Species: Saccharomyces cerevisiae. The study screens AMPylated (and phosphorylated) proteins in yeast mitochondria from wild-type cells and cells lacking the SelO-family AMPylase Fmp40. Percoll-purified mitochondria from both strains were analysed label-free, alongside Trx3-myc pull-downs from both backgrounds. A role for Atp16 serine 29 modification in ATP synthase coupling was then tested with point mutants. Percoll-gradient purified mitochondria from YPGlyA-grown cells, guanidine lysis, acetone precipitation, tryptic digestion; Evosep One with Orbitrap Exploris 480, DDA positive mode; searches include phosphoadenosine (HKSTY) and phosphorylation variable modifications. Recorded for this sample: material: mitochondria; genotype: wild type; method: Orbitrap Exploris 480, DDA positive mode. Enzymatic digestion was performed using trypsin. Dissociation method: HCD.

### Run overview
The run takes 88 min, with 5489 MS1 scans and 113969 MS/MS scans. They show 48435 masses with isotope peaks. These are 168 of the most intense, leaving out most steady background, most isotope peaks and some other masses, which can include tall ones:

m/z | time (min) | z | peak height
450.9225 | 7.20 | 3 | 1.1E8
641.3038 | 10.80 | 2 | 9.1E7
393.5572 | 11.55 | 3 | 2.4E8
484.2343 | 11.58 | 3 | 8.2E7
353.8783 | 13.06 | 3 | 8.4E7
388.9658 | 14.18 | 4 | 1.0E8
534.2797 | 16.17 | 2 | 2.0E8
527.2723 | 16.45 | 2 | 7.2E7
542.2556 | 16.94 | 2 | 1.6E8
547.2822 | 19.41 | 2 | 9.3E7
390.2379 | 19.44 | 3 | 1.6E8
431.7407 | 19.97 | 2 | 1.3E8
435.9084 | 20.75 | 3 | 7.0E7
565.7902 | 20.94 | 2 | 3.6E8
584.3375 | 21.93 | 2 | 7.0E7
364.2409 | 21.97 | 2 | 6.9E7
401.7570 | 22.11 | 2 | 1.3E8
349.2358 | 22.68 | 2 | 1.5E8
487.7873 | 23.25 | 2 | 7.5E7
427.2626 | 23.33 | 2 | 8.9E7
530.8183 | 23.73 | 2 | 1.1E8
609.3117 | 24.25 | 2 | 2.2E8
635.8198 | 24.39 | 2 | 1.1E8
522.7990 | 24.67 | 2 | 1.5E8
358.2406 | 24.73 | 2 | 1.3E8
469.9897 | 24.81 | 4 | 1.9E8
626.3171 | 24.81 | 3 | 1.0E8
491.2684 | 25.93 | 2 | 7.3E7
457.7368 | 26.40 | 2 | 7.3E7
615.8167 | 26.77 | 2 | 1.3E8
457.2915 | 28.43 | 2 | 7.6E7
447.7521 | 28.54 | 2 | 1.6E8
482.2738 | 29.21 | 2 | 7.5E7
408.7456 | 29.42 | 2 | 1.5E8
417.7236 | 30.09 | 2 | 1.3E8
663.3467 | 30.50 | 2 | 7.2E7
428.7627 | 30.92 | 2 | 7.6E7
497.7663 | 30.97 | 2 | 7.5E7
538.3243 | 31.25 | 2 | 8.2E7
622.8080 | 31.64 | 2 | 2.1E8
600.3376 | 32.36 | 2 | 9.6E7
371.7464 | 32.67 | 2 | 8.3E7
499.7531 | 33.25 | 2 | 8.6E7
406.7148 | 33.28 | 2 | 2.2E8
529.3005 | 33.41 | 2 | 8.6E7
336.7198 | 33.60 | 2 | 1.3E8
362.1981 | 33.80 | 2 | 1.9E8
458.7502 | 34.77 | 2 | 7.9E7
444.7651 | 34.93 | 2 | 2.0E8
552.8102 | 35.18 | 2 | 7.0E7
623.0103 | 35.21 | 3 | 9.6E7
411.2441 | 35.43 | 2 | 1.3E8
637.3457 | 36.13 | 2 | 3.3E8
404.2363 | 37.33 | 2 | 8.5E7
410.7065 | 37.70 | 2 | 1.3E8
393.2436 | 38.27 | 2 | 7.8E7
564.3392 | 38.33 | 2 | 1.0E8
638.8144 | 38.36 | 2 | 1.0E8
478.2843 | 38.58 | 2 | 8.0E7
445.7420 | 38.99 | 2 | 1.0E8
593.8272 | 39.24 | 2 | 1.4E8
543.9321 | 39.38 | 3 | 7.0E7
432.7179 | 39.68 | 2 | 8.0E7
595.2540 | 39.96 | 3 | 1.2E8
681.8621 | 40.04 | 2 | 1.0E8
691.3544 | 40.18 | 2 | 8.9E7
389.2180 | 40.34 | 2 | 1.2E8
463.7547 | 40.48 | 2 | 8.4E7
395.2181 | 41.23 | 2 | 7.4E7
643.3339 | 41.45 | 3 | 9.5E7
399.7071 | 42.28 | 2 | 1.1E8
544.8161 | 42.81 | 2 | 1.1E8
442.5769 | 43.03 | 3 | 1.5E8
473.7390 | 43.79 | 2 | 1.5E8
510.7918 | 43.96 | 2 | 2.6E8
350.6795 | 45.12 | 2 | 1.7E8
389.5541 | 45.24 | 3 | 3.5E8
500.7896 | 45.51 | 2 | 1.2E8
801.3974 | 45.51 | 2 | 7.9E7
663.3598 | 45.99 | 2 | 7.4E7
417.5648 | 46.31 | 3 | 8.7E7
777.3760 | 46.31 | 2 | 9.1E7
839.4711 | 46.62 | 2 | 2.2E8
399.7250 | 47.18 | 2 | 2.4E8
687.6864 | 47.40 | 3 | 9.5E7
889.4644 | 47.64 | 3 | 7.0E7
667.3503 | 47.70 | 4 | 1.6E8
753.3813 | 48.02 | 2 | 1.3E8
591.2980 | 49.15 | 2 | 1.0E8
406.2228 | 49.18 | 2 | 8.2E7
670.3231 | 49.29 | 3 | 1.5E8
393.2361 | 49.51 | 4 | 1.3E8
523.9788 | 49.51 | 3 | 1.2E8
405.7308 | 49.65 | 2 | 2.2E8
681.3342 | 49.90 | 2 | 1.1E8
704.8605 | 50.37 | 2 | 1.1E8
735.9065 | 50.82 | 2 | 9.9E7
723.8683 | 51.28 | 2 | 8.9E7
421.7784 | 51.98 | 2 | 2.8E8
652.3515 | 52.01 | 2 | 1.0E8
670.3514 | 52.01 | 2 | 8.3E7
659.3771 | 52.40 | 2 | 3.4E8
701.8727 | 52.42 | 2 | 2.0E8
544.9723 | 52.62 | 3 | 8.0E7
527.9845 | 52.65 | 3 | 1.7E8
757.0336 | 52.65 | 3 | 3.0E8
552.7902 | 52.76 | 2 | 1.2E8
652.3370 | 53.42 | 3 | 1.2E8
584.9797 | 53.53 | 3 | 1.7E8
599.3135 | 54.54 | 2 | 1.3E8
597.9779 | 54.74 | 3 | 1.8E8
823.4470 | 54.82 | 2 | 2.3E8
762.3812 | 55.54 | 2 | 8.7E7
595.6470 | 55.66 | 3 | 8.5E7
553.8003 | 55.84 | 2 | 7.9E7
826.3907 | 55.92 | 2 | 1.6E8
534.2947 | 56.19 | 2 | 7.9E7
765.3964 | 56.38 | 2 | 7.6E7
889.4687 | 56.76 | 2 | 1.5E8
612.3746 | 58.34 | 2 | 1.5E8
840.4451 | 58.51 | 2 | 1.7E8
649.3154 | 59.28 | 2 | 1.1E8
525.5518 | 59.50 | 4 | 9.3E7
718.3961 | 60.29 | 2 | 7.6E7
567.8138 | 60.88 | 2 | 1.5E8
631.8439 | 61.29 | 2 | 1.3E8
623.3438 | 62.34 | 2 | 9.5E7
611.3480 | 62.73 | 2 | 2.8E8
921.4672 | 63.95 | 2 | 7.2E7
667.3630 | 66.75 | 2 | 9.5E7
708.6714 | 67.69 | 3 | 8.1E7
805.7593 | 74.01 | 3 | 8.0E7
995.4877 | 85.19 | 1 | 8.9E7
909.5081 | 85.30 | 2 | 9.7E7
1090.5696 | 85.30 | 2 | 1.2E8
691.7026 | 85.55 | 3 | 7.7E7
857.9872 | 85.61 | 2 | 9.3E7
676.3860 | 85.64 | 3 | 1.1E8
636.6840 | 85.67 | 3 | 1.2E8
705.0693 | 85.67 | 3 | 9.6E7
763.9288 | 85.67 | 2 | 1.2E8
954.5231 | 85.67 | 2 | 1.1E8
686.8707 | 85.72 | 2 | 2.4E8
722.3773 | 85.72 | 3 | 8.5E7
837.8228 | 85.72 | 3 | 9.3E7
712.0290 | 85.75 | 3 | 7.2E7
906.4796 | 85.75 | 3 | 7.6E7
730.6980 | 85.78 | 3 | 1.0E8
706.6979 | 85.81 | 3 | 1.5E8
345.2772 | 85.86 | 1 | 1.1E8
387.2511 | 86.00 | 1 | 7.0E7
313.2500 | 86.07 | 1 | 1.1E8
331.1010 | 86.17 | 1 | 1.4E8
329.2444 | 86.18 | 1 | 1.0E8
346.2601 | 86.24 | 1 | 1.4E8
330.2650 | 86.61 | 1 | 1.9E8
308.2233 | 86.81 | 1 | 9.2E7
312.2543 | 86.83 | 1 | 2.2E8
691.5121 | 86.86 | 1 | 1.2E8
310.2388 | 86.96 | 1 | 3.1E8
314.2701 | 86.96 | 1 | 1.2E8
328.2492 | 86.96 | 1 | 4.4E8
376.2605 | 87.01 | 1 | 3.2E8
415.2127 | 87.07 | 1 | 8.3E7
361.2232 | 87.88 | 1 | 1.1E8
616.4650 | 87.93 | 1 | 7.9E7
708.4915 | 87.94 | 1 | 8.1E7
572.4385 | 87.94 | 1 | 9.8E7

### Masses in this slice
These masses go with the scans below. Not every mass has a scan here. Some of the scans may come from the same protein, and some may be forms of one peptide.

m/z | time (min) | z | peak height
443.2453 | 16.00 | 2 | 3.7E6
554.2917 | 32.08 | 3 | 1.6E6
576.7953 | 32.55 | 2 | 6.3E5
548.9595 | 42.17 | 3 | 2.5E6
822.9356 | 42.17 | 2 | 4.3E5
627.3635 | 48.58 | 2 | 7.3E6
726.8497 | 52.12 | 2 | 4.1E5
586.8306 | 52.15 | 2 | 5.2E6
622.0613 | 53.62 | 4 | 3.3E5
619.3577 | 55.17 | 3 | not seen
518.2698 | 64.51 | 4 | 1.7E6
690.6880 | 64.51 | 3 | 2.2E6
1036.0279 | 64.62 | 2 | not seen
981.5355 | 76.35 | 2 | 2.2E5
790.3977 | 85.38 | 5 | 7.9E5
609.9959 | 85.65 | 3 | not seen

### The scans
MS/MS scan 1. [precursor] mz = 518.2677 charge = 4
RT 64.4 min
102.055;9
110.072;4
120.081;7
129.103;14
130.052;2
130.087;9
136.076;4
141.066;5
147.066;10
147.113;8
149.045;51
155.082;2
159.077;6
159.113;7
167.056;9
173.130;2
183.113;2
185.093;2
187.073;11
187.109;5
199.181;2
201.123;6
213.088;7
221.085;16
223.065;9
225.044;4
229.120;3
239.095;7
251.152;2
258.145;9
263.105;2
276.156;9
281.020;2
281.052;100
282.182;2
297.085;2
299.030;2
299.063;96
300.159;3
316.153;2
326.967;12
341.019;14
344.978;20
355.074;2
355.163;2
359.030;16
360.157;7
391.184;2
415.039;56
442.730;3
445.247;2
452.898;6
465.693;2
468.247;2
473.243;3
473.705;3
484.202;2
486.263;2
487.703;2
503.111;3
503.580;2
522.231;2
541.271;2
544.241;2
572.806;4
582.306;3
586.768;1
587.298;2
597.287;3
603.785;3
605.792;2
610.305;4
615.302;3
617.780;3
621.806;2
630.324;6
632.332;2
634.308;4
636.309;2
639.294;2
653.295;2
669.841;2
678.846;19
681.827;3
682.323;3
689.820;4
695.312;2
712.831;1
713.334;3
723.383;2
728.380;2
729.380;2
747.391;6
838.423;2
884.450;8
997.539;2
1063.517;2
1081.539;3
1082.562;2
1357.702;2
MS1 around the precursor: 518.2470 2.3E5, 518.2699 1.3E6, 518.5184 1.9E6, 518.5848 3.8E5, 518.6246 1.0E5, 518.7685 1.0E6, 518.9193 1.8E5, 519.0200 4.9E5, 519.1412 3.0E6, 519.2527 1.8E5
Peak identities: {"678.846": "y11²⁺", "129.103": "y1-H2O", "187.073": "b2", "276.156": "y2", "258.145": "y2-H2O", "102.055": "Imm-E", "130.087": "y1-NH3", "884.450": "y7", "147.113": "y1", "120.081": "Imm-F", "159.077": "a2", "630.324": "y10²⁺", "747.391": "y6", "452.898": "y11³⁺", "110.072": "Imm-H", "634.308": "y5", "572.806": "y9²⁺", "300.159": "b3", "597.287": "b6-H2O", "442.730": "y7²⁺", "615.302": "b6", "468.247": "b5-H2O", "669.841": "y11-H2O²⁺", "997.539": "y8", "391.184": "y3", "486.263": "b5", "729.380": "y6-H2O", "621.806": "y10-NH3²⁺", "728.380": "y12²⁺"}
Suggested sequence: GELSVEVPDFLHLDKDEK
Confidence: very high, 99%

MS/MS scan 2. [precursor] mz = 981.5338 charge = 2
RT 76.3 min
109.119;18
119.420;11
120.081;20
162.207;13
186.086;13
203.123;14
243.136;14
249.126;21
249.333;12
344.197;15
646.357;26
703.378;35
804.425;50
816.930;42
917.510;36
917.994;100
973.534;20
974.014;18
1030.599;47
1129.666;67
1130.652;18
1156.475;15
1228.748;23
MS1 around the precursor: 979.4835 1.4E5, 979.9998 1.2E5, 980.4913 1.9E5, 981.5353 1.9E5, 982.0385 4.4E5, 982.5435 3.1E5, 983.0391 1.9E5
Peak identities: {"1129.666": "y12", "804.425": "y9", "1030.599": "y11", "917.510": "y10", "703.378": "y8", "646.357": "y7", "1228.748": "y13", "249.126": "b2", "120.081": "Imm-F", "344.197": "b3-H2O", "243.136": "int. LE"}
Suggested sequence: FTLEDQVVLITGGSQGLGK
Confidence: high, 90%

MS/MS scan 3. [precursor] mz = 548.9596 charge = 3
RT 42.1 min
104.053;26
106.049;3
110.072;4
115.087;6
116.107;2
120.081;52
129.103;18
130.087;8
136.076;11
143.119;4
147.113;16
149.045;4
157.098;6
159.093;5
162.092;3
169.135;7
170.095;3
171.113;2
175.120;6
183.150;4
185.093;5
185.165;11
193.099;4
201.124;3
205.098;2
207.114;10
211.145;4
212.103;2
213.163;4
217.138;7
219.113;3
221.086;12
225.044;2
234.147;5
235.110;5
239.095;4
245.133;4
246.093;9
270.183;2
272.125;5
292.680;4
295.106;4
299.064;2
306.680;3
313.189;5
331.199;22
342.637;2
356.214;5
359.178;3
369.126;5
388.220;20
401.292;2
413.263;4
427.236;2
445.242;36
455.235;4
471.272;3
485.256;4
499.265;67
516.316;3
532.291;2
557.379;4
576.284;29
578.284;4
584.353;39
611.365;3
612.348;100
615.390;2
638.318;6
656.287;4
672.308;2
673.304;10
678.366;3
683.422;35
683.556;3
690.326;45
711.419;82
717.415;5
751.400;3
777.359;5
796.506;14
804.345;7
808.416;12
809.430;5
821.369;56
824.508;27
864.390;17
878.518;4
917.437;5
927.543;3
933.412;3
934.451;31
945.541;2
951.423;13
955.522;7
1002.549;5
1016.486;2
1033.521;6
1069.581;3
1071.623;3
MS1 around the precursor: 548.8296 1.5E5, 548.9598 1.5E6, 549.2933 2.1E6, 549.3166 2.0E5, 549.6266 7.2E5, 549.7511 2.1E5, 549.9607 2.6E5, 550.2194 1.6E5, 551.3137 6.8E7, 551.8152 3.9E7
Peak identities: {"612.348": "b6", "711.419": "b7", "499.265": "b5", "821.369": "y8", "690.326": "y7", "584.353": "a6", "445.242": "y5", "683.422": "a7", "934.451": "y9", "576.284": "y6", "824.508": "b8", "104.053": "Imm-M", "331.199": "y3", "388.220": "y4", "129.103": "y1-H2O", "147.113": "y1", "796.506": "a8", "185.165": "int. IV-CO", "673.304": "y7-NH3", "246.093": "int. MN", "130.087": "y1-NH3", "217.138": "int. LM-CO", "804.345": "y8-NH3", "1033.521": "y10", "157.098": "y3-H2O²⁺", "234.147": "y2", "356.214": "b7²⁺", "185.093": "int. SP", "313.189": "y3-H2O", "143.119": "int. GI-CO", "213.163": "int. IV", "245.133": "int. LM", "359.178": "int. LMN", "1069.581": "b10", "471.272": "a5", "306.680": "b6²⁺", "1016.486": "y10-NH3", "171.113": "int. GI", "270.183": "int. GIV", "427.236": "y5-H2O", "212.103": "int. GGP"}
Suggested sequence: RSPTGIVLMNMGGPSK
Confidence: very high, 99%
Another precursor seems to contribute: FSSYEFYR (2+, m/z 549.75): y1 175.120, b2 235.110, y3 485.256, y5 777.359, y6 864.390, y7 951.423

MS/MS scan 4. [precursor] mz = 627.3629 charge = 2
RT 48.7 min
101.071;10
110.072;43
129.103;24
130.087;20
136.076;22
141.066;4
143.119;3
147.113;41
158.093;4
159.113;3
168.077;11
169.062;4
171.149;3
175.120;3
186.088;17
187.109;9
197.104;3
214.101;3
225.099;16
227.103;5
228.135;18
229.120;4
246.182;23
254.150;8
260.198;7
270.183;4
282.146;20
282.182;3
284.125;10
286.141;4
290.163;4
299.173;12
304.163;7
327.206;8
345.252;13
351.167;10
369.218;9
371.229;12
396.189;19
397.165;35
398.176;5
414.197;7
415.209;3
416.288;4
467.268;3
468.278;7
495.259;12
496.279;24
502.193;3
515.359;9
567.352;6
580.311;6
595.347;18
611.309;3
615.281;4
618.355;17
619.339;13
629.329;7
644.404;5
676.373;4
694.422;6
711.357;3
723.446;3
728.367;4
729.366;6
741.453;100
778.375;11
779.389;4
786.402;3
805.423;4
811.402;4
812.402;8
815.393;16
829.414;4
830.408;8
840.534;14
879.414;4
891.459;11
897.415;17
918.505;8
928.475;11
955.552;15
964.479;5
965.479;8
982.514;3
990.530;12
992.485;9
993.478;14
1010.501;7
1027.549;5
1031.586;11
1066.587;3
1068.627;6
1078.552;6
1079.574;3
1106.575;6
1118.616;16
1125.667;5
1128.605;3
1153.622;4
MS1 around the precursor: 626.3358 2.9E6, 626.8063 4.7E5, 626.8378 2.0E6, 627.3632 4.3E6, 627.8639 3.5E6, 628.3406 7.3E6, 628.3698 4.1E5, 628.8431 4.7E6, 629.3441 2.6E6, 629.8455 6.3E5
Peak identities: {"741.453": "y7", "147.113": "y1", "496.279": "int. PEGIV", "129.103": "y1-H2O", "246.182": "y2", "282.146": "b3-NH3", "130.087": "y1-NH3", "396.189": "b4-H2O", "595.347": "int. PEGIVV", "186.088": "b2", "618.355": "p-H2O²⁺", "955.552": "y9", "840.534": "y8", "345.252": "y3", "990.530": "b10-H2O", "371.229": "y7²⁺", "299.173": "b3", "495.259": "b5-H2O", "778.375": "b8-H2O", "891.459": "b9-H2O", "168.077": "b2-H2O", "101.071": "a1", "284.125": "int. PEG", "515.359": "y5", "414.197": "b4", "1068.627": "y10", "227.103": "int. PE", "644.404": "y6", "1125.667": "y11", "229.120": "int. LD", "158.093": "a2", "169.062": "b2-NH3", "270.183": "int. GIV", "286.141": "int. GLD", "723.446": "y7-H2O"}
Suggested sequence: QGLDVPEGIVVK
Confidence: very high, 99%

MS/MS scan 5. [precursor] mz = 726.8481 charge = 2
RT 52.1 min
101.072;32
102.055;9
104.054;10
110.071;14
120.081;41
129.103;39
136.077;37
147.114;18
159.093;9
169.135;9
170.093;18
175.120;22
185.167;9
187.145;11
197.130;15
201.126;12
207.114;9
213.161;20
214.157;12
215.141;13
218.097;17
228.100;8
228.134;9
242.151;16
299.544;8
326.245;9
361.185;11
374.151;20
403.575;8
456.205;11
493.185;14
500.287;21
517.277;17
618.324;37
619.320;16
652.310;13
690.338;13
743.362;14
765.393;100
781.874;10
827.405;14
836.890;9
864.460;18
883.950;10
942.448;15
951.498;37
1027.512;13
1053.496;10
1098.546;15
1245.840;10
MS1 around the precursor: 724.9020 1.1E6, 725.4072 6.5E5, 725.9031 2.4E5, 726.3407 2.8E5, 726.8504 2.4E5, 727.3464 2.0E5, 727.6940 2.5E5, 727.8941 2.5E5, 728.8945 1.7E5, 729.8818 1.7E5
Peak identities: none
Suggested sequence: no peptide assigned

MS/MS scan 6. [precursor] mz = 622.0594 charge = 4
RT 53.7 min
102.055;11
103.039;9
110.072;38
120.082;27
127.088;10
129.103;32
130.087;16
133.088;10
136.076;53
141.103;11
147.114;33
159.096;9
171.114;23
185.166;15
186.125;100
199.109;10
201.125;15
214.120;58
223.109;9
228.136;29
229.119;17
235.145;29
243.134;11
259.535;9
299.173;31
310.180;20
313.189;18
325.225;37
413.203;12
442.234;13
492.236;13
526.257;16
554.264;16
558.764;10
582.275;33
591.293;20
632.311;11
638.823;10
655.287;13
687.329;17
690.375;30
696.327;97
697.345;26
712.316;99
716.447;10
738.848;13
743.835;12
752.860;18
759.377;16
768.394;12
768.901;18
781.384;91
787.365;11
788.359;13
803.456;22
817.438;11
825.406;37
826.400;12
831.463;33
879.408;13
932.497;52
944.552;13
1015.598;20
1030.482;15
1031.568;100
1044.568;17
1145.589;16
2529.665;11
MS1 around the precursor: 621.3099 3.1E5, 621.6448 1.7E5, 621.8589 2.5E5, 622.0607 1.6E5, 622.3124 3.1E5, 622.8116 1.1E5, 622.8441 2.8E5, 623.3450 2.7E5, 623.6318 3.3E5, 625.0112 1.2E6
Peak identities: {"712.316": "y6", "696.327": "b12²⁺", "781.384": "b14²⁺", "136.076": "Imm-Y", "110.072": "Imm-H", "825.406": "y7", "582.275": "b10²⁺", "147.114": "y1", "129.103": "y1-H2O", "310.180": "y2", "752.860": "b13²⁺", "687.329": "b12-H2O²⁺", "130.087": "y1-NH3", "526.257": "y4", "554.264": "b5", "879.408": "b8-H2O", "655.287": "y5", "413.203": "y7²⁺", "102.055": "Imm-E", "638.823": "b11²⁺"}
Suggested sequence: TSDHIETLHEIDLGVIGESEYK
Confidence: very high, 99%

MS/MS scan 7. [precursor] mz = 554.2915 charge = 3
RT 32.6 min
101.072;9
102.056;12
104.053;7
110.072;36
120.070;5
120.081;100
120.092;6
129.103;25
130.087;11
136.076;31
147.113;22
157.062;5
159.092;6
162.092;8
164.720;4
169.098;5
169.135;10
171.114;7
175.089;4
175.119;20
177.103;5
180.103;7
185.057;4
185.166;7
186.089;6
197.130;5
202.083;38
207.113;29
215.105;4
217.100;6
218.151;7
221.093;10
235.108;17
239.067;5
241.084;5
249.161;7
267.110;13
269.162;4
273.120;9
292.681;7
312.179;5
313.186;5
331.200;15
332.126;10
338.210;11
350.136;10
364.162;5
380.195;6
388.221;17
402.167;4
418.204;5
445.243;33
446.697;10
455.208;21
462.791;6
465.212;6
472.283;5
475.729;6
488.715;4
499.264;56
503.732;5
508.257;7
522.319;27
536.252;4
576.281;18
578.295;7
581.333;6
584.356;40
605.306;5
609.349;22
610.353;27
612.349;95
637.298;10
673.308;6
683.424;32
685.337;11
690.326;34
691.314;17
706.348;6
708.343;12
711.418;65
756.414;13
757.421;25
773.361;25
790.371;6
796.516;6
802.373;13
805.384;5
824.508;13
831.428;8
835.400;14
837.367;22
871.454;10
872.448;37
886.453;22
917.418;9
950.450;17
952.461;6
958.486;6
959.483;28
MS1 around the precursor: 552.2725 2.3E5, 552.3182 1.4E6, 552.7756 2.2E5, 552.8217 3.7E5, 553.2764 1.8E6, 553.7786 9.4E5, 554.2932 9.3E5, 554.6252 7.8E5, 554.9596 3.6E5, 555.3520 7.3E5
Against scan 3, this peptide measures about 16.00 Da heavier. The peaks in common include scan 3's b7, b8, y1, y3, y4, y5, y6 and y7. Moved by the same mass: that scan's y8 to 837.367, y9 to 950.450.
Peak identities: {"612.349": "b6", "711.418": "b7", "499.264": "b5", "584.356": "a6", "690.326": "y7", "445.243": "y5", "683.424": "a7", "129.103": "y1-H2O", "773.361": "y8-CH4SO", "886.453": "y9-CH4SO", "837.367": "y8", "147.113": "y1", "576.281": "y6", "388.221": "y4", "950.450": "y9", "331.200": "y3", "824.508": "b8", "130.087": "y1-NH3", "104.053": "Imm-M", "673.308": "y7-NH3", "475.729": "y9²⁺", "313.186": "y3-H2O"}
Suggested sequence: RSPTGIVLM[Oxidation]NMGGPSK
Confidence: very high, 99%

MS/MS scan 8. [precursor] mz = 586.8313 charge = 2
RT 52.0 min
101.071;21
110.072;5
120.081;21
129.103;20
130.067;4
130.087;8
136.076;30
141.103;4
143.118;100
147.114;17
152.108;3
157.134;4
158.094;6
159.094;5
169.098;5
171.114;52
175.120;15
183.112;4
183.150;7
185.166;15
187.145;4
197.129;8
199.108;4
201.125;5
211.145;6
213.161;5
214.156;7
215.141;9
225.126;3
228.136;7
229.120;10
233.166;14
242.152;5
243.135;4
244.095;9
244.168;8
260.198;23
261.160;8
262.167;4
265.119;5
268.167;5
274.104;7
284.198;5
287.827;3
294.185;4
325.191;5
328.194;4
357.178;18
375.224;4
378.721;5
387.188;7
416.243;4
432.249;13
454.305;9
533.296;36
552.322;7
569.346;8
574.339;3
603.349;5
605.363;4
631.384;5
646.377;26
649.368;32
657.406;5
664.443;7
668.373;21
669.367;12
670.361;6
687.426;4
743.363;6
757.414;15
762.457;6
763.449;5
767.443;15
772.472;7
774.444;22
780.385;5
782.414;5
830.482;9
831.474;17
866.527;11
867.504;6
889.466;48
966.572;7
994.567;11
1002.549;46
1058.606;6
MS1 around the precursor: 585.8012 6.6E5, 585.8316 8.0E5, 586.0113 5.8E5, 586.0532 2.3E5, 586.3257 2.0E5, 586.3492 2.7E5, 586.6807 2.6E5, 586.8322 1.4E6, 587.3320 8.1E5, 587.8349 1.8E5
Peak identities: {"143.118": "a2", "171.114": "b2", "889.466": "y8", "1002.549": "y9", "533.296": "y5", "646.377": "y6", "260.198": "y2", "774.444": "y7", "101.071": "Imm-Q", "129.103": "y1-H2O", "357.178": "int. LDQ", "147.114": "y1", "757.414": "y7-NH3", "185.166": "int. VL-CO", "432.249": "y4", "229.120": "int. LD", "244.095": "int. DQ", "215.141": "int. IT", "130.087": "y1-NH3", "197.129": "int. IT-H2O", "387.188": "int. ITGD", "214.156": "int. QI-CO", "274.104": "int. TGD", "284.198": "b3", "378.721": "y7-H2O²⁺", "213.161": "int. VL", "242.152": "int. QI", "201.125": "int. LD-CO", "187.145": "int. IT-CO", "375.224": "y3"}
Suggested sequence: AVLDQITGDLK
Confidence: very high, 99%

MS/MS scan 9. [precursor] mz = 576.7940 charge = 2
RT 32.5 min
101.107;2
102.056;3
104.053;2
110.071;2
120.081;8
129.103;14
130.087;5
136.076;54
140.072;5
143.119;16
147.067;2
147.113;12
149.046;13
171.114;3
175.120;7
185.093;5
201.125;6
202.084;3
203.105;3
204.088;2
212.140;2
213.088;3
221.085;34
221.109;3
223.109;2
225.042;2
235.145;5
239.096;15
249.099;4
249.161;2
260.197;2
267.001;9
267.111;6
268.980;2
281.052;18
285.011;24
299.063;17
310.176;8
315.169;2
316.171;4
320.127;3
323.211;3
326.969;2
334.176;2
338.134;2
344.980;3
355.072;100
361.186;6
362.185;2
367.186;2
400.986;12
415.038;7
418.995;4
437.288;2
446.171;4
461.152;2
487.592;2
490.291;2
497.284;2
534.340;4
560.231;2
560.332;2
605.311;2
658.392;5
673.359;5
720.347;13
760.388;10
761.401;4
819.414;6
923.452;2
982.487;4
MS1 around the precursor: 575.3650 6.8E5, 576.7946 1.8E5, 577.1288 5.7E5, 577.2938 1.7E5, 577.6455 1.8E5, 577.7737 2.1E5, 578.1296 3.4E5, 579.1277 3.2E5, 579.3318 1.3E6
Peak identities: {"136.076": "Imm-Y", "143.119": "a2", "129.103": "y1-H2O", "720.347": "y6", "147.113": "y1", "819.414": "y7", "130.087": "y1-NH3", "982.487": "y8", "316.171": "b3-H2O", "171.114": "b2", "102.056": "Imm-E", "334.176": "b3", "260.197": "y2", "490.291": "y4", "461.152": "int. N[Deamidated]DET", "605.311": "y5", "101.107": "Imm-K"}
Suggested sequence: GIYVN[Deamidated]DETIK
Confidence: high, 90%

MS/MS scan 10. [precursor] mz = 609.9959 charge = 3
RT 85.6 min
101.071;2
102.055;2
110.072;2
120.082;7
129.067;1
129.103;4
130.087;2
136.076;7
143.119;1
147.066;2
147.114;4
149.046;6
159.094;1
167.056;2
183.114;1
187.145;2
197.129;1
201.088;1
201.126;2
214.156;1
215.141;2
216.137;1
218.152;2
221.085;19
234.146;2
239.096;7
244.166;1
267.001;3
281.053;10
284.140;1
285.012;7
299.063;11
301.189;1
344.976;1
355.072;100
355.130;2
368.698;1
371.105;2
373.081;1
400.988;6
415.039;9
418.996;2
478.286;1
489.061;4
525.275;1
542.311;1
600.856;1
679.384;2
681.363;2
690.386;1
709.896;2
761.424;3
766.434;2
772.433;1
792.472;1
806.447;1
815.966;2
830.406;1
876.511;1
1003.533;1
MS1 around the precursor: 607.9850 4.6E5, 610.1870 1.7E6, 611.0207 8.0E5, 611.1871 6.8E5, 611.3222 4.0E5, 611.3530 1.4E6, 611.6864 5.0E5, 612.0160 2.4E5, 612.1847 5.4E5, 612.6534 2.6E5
Peak identities: {"120.082": "Imm-F", "129.103": "y1-H2O", "147.114": "y1", "761.424": "y7", "101.071": "Imm-Q", "102.055": "Imm-E", "130.087": "y1-NH3", "244.166": "y2", "284.140": "b2", "690.386": "y6", "159.094": "Imm-W", "301.189": "y3"}
Suggested sequence: PWLGAQTAEIAEFLGPK
Confidence: high, 90%

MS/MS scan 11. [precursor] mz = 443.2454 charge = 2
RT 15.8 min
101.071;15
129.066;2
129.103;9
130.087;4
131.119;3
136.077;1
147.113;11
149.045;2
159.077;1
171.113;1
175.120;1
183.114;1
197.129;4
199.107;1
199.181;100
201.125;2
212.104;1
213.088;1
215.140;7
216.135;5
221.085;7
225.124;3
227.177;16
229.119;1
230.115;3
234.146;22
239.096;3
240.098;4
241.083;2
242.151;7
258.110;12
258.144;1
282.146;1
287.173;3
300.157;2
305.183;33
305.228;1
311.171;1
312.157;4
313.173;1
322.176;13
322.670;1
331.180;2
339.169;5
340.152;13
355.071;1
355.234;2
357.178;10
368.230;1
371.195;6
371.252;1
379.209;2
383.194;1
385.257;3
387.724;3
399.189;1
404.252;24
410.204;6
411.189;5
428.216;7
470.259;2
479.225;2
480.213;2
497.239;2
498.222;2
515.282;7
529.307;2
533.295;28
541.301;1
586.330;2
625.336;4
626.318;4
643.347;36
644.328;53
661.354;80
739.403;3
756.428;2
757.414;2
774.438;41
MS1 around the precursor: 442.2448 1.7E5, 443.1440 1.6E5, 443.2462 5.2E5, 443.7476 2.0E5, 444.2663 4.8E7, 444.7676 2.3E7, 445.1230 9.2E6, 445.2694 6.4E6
Peak identities: {"643.347": "y7", "322.176": "y7²⁺", "357.178": "b4", "215.140": "a2", "339.169": "b4-H2O", "626.318": "y7-NH3", "625.336": "y7-H2O", "739.403": "y8-NH3", "225.124": "b2-H2O", "385.257": "y3", "300.157": "b3", "529.307": "y5", "756.428": "y8", "586.330": "y6", "313.173": "y7-H2O²⁺", "282.146": "b3-H2O", "175.120": "y1", "368.230": "y3-NH3"}
Suggested sequence: EIGGGSPIR
Confidence: high, 90%

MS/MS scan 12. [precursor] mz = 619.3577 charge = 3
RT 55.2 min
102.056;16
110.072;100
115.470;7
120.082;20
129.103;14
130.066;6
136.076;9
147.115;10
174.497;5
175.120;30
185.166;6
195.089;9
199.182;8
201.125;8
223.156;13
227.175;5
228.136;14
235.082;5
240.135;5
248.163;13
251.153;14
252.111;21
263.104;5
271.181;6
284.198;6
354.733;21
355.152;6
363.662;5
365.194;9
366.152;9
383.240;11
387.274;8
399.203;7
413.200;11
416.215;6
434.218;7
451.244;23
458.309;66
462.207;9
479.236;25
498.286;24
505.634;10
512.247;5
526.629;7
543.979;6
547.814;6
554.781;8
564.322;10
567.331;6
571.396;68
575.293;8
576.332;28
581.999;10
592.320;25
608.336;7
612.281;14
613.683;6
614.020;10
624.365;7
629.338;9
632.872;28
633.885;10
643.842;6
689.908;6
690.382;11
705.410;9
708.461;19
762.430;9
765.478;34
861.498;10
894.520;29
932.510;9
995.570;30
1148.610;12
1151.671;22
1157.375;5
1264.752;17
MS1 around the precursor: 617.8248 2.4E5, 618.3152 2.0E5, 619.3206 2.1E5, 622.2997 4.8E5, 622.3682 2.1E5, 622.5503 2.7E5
Peak identities: {"110.072": "Imm-H", "571.396": "y5", "458.309": "y4", "765.478": "y7", "995.570": "y9", "175.120": "y1", "894.520": "y8", "576.332": "y11²⁺", "632.872": "y12²⁺", "479.236": "b4", "592.320": "b5", "498.286": "y9²⁺", "451.244": "a4", "1151.671": "y11", "252.111": "int. NH", "354.733": "y6²⁺", "708.461": "y6", "1264.752": "y12", "102.056": "Imm-E", "228.136": "b2", "251.153": "int. HI", "223.156": "int. HI-CO", "1148.610": "b11", "383.240": "y7²⁺", "861.498": "b8", "505.634": "y14³⁺", "614.020": "p-NH3³⁺ iso1", "705.410": "b6", "366.152": "int. NNH", "762.430": "b7", "365.194": "int. NHI", "462.207": "b4-NH3", "195.089": "int. GH", "387.274": "y3", "575.293": "b5-NH3", "201.125": "int. VT", "199.182": "int. II-CO", "624.365": "y12-NH3²⁺", "547.814": "y10²⁺", "567.331": "y11-H2O²⁺", "284.198": "int. IIG", "271.181": "y2-NH3", "613.683": "p-NH3³⁺", "227.175": "int. II"}
Suggested sequence: INNHIIGVTEGHLAVLR
Confidence: very high, 99%

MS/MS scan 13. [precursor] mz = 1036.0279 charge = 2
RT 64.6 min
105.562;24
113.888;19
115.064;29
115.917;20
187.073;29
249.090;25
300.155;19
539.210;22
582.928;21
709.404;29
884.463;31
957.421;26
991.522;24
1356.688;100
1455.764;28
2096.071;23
Peak identities: {"1356.688": "y11", "884.463": "y7", "187.073": "b2", "1455.764": "y12", "300.155": "b3"}
Suggested sequence: GELSVEVPDFLHLDKDEK selected as M+1
Confidence: high, 90%

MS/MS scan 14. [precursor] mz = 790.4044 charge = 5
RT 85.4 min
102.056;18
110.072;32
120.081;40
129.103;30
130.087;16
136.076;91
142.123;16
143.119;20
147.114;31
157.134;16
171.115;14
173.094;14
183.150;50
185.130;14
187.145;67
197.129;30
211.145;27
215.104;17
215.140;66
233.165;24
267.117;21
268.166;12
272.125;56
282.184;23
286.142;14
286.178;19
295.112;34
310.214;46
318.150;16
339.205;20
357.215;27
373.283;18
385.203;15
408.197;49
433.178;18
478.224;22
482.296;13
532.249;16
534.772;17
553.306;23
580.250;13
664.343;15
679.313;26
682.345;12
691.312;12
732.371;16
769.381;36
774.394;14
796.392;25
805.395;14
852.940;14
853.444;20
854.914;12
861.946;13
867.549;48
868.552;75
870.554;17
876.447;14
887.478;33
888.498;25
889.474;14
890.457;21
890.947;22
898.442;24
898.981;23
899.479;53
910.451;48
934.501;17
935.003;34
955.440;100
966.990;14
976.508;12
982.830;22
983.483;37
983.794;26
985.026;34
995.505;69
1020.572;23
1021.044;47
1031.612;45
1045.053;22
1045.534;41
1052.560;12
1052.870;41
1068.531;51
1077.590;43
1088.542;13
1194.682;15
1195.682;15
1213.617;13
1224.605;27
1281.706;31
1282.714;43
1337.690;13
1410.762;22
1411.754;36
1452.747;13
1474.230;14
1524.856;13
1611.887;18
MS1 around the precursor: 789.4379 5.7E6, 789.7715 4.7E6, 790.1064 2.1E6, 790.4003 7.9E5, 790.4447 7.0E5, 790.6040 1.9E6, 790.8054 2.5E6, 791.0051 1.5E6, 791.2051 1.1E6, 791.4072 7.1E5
Peak identities: {"955.440": "y8", "136.076": "Imm-Y", "272.125": "b3", "1068.531": "y9", "408.197": "int. LM[Oxidation]F", "1052.870": "y28³⁺", "120.081": "Imm-F", "769.381": "y6", "110.072": "Imm-H", "147.114": "y1", "129.103": "y1-H2O", "1224.605": "y11", "357.215": "a4", "679.313": "b6", "282.184": "int. PIA", "553.306": "y4", "478.224": "y8²⁺", "982.830": "y26³⁺", "433.178": "int. DGLM[Oxidation]", "102.056": "Imm-E", "215.104": "b2", "534.772": "y9²⁺", "130.087": "y1-NH3", "318.150": "int. GLM[Oxidation]", "532.249": "b5", "664.343": "y5-H2O", "385.203": "b4", "286.142": "int. DGL", "876.447": "y23³⁺", "774.394": "b7-H2O", "1337.690": "y12", "1452.747": "y13", "682.345": "y5"}
Suggested sequence: VDGLM[Oxidation]FIPIAFTSDHIETLHEIDLGVIGESEYKDK
Confidence: very high, 99%

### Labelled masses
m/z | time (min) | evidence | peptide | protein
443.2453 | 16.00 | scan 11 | EIGGGSPIR | HEM15
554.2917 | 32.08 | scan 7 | RSPTGIVLM[Oxidation]NMGGPSK | HEM15
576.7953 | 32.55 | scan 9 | GIYVN[Deamidated]DETIK | MRPL6
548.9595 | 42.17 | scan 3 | RSPTGIVLMNMGGPSK | HEM15
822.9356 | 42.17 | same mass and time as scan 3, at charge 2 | RSPTGIVLMNMGGPSK | HEM15
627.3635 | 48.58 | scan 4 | QGLDVPEGIVVK | MRPL6
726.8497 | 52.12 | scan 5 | unknown | -
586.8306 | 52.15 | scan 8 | AVLDQITGDLK | PTH2
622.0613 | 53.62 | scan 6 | TSDHIETLHEIDLGVIGESEYK | HEM15
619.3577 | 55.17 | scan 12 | INNHIIGVTEGHLAVLR | MRPL6
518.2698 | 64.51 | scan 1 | GELSVEVPDFLHLDKDEK | MRPL6
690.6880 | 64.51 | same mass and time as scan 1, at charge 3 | GELSVEVPDFLHLDKDEK | MRPL6
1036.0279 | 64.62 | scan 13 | GELSVEVPDFLHLDKDEK selected as M+1 | MRPL6
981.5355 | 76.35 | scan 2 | FTLEDQVVLITGGSQGLGK | TSC10
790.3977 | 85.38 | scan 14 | VDGLM[Oxidation]FIPIAFTSDHIETLHEIDLGVIGESEYKDK | HEM15
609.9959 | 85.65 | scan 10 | PWLGAQTAEIAEFLGPK | HEM15

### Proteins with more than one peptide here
- Scans 1, 4, 9, 12 and 13: 4 peptides of Large ribosomal subunit protein uL6m (MRPL6, P32904). These scans cover residues 63-80, 107-123, 150-161 and 198-207 of its 214 residues.
- Scans 3, 6, 7, 10, 11 and 14: 5 peptides of Ferrochelatase, mitochondrial (HEM15, P16622). These scans cover residues 36-51, 97-105 and 281-332 of its 393 residues.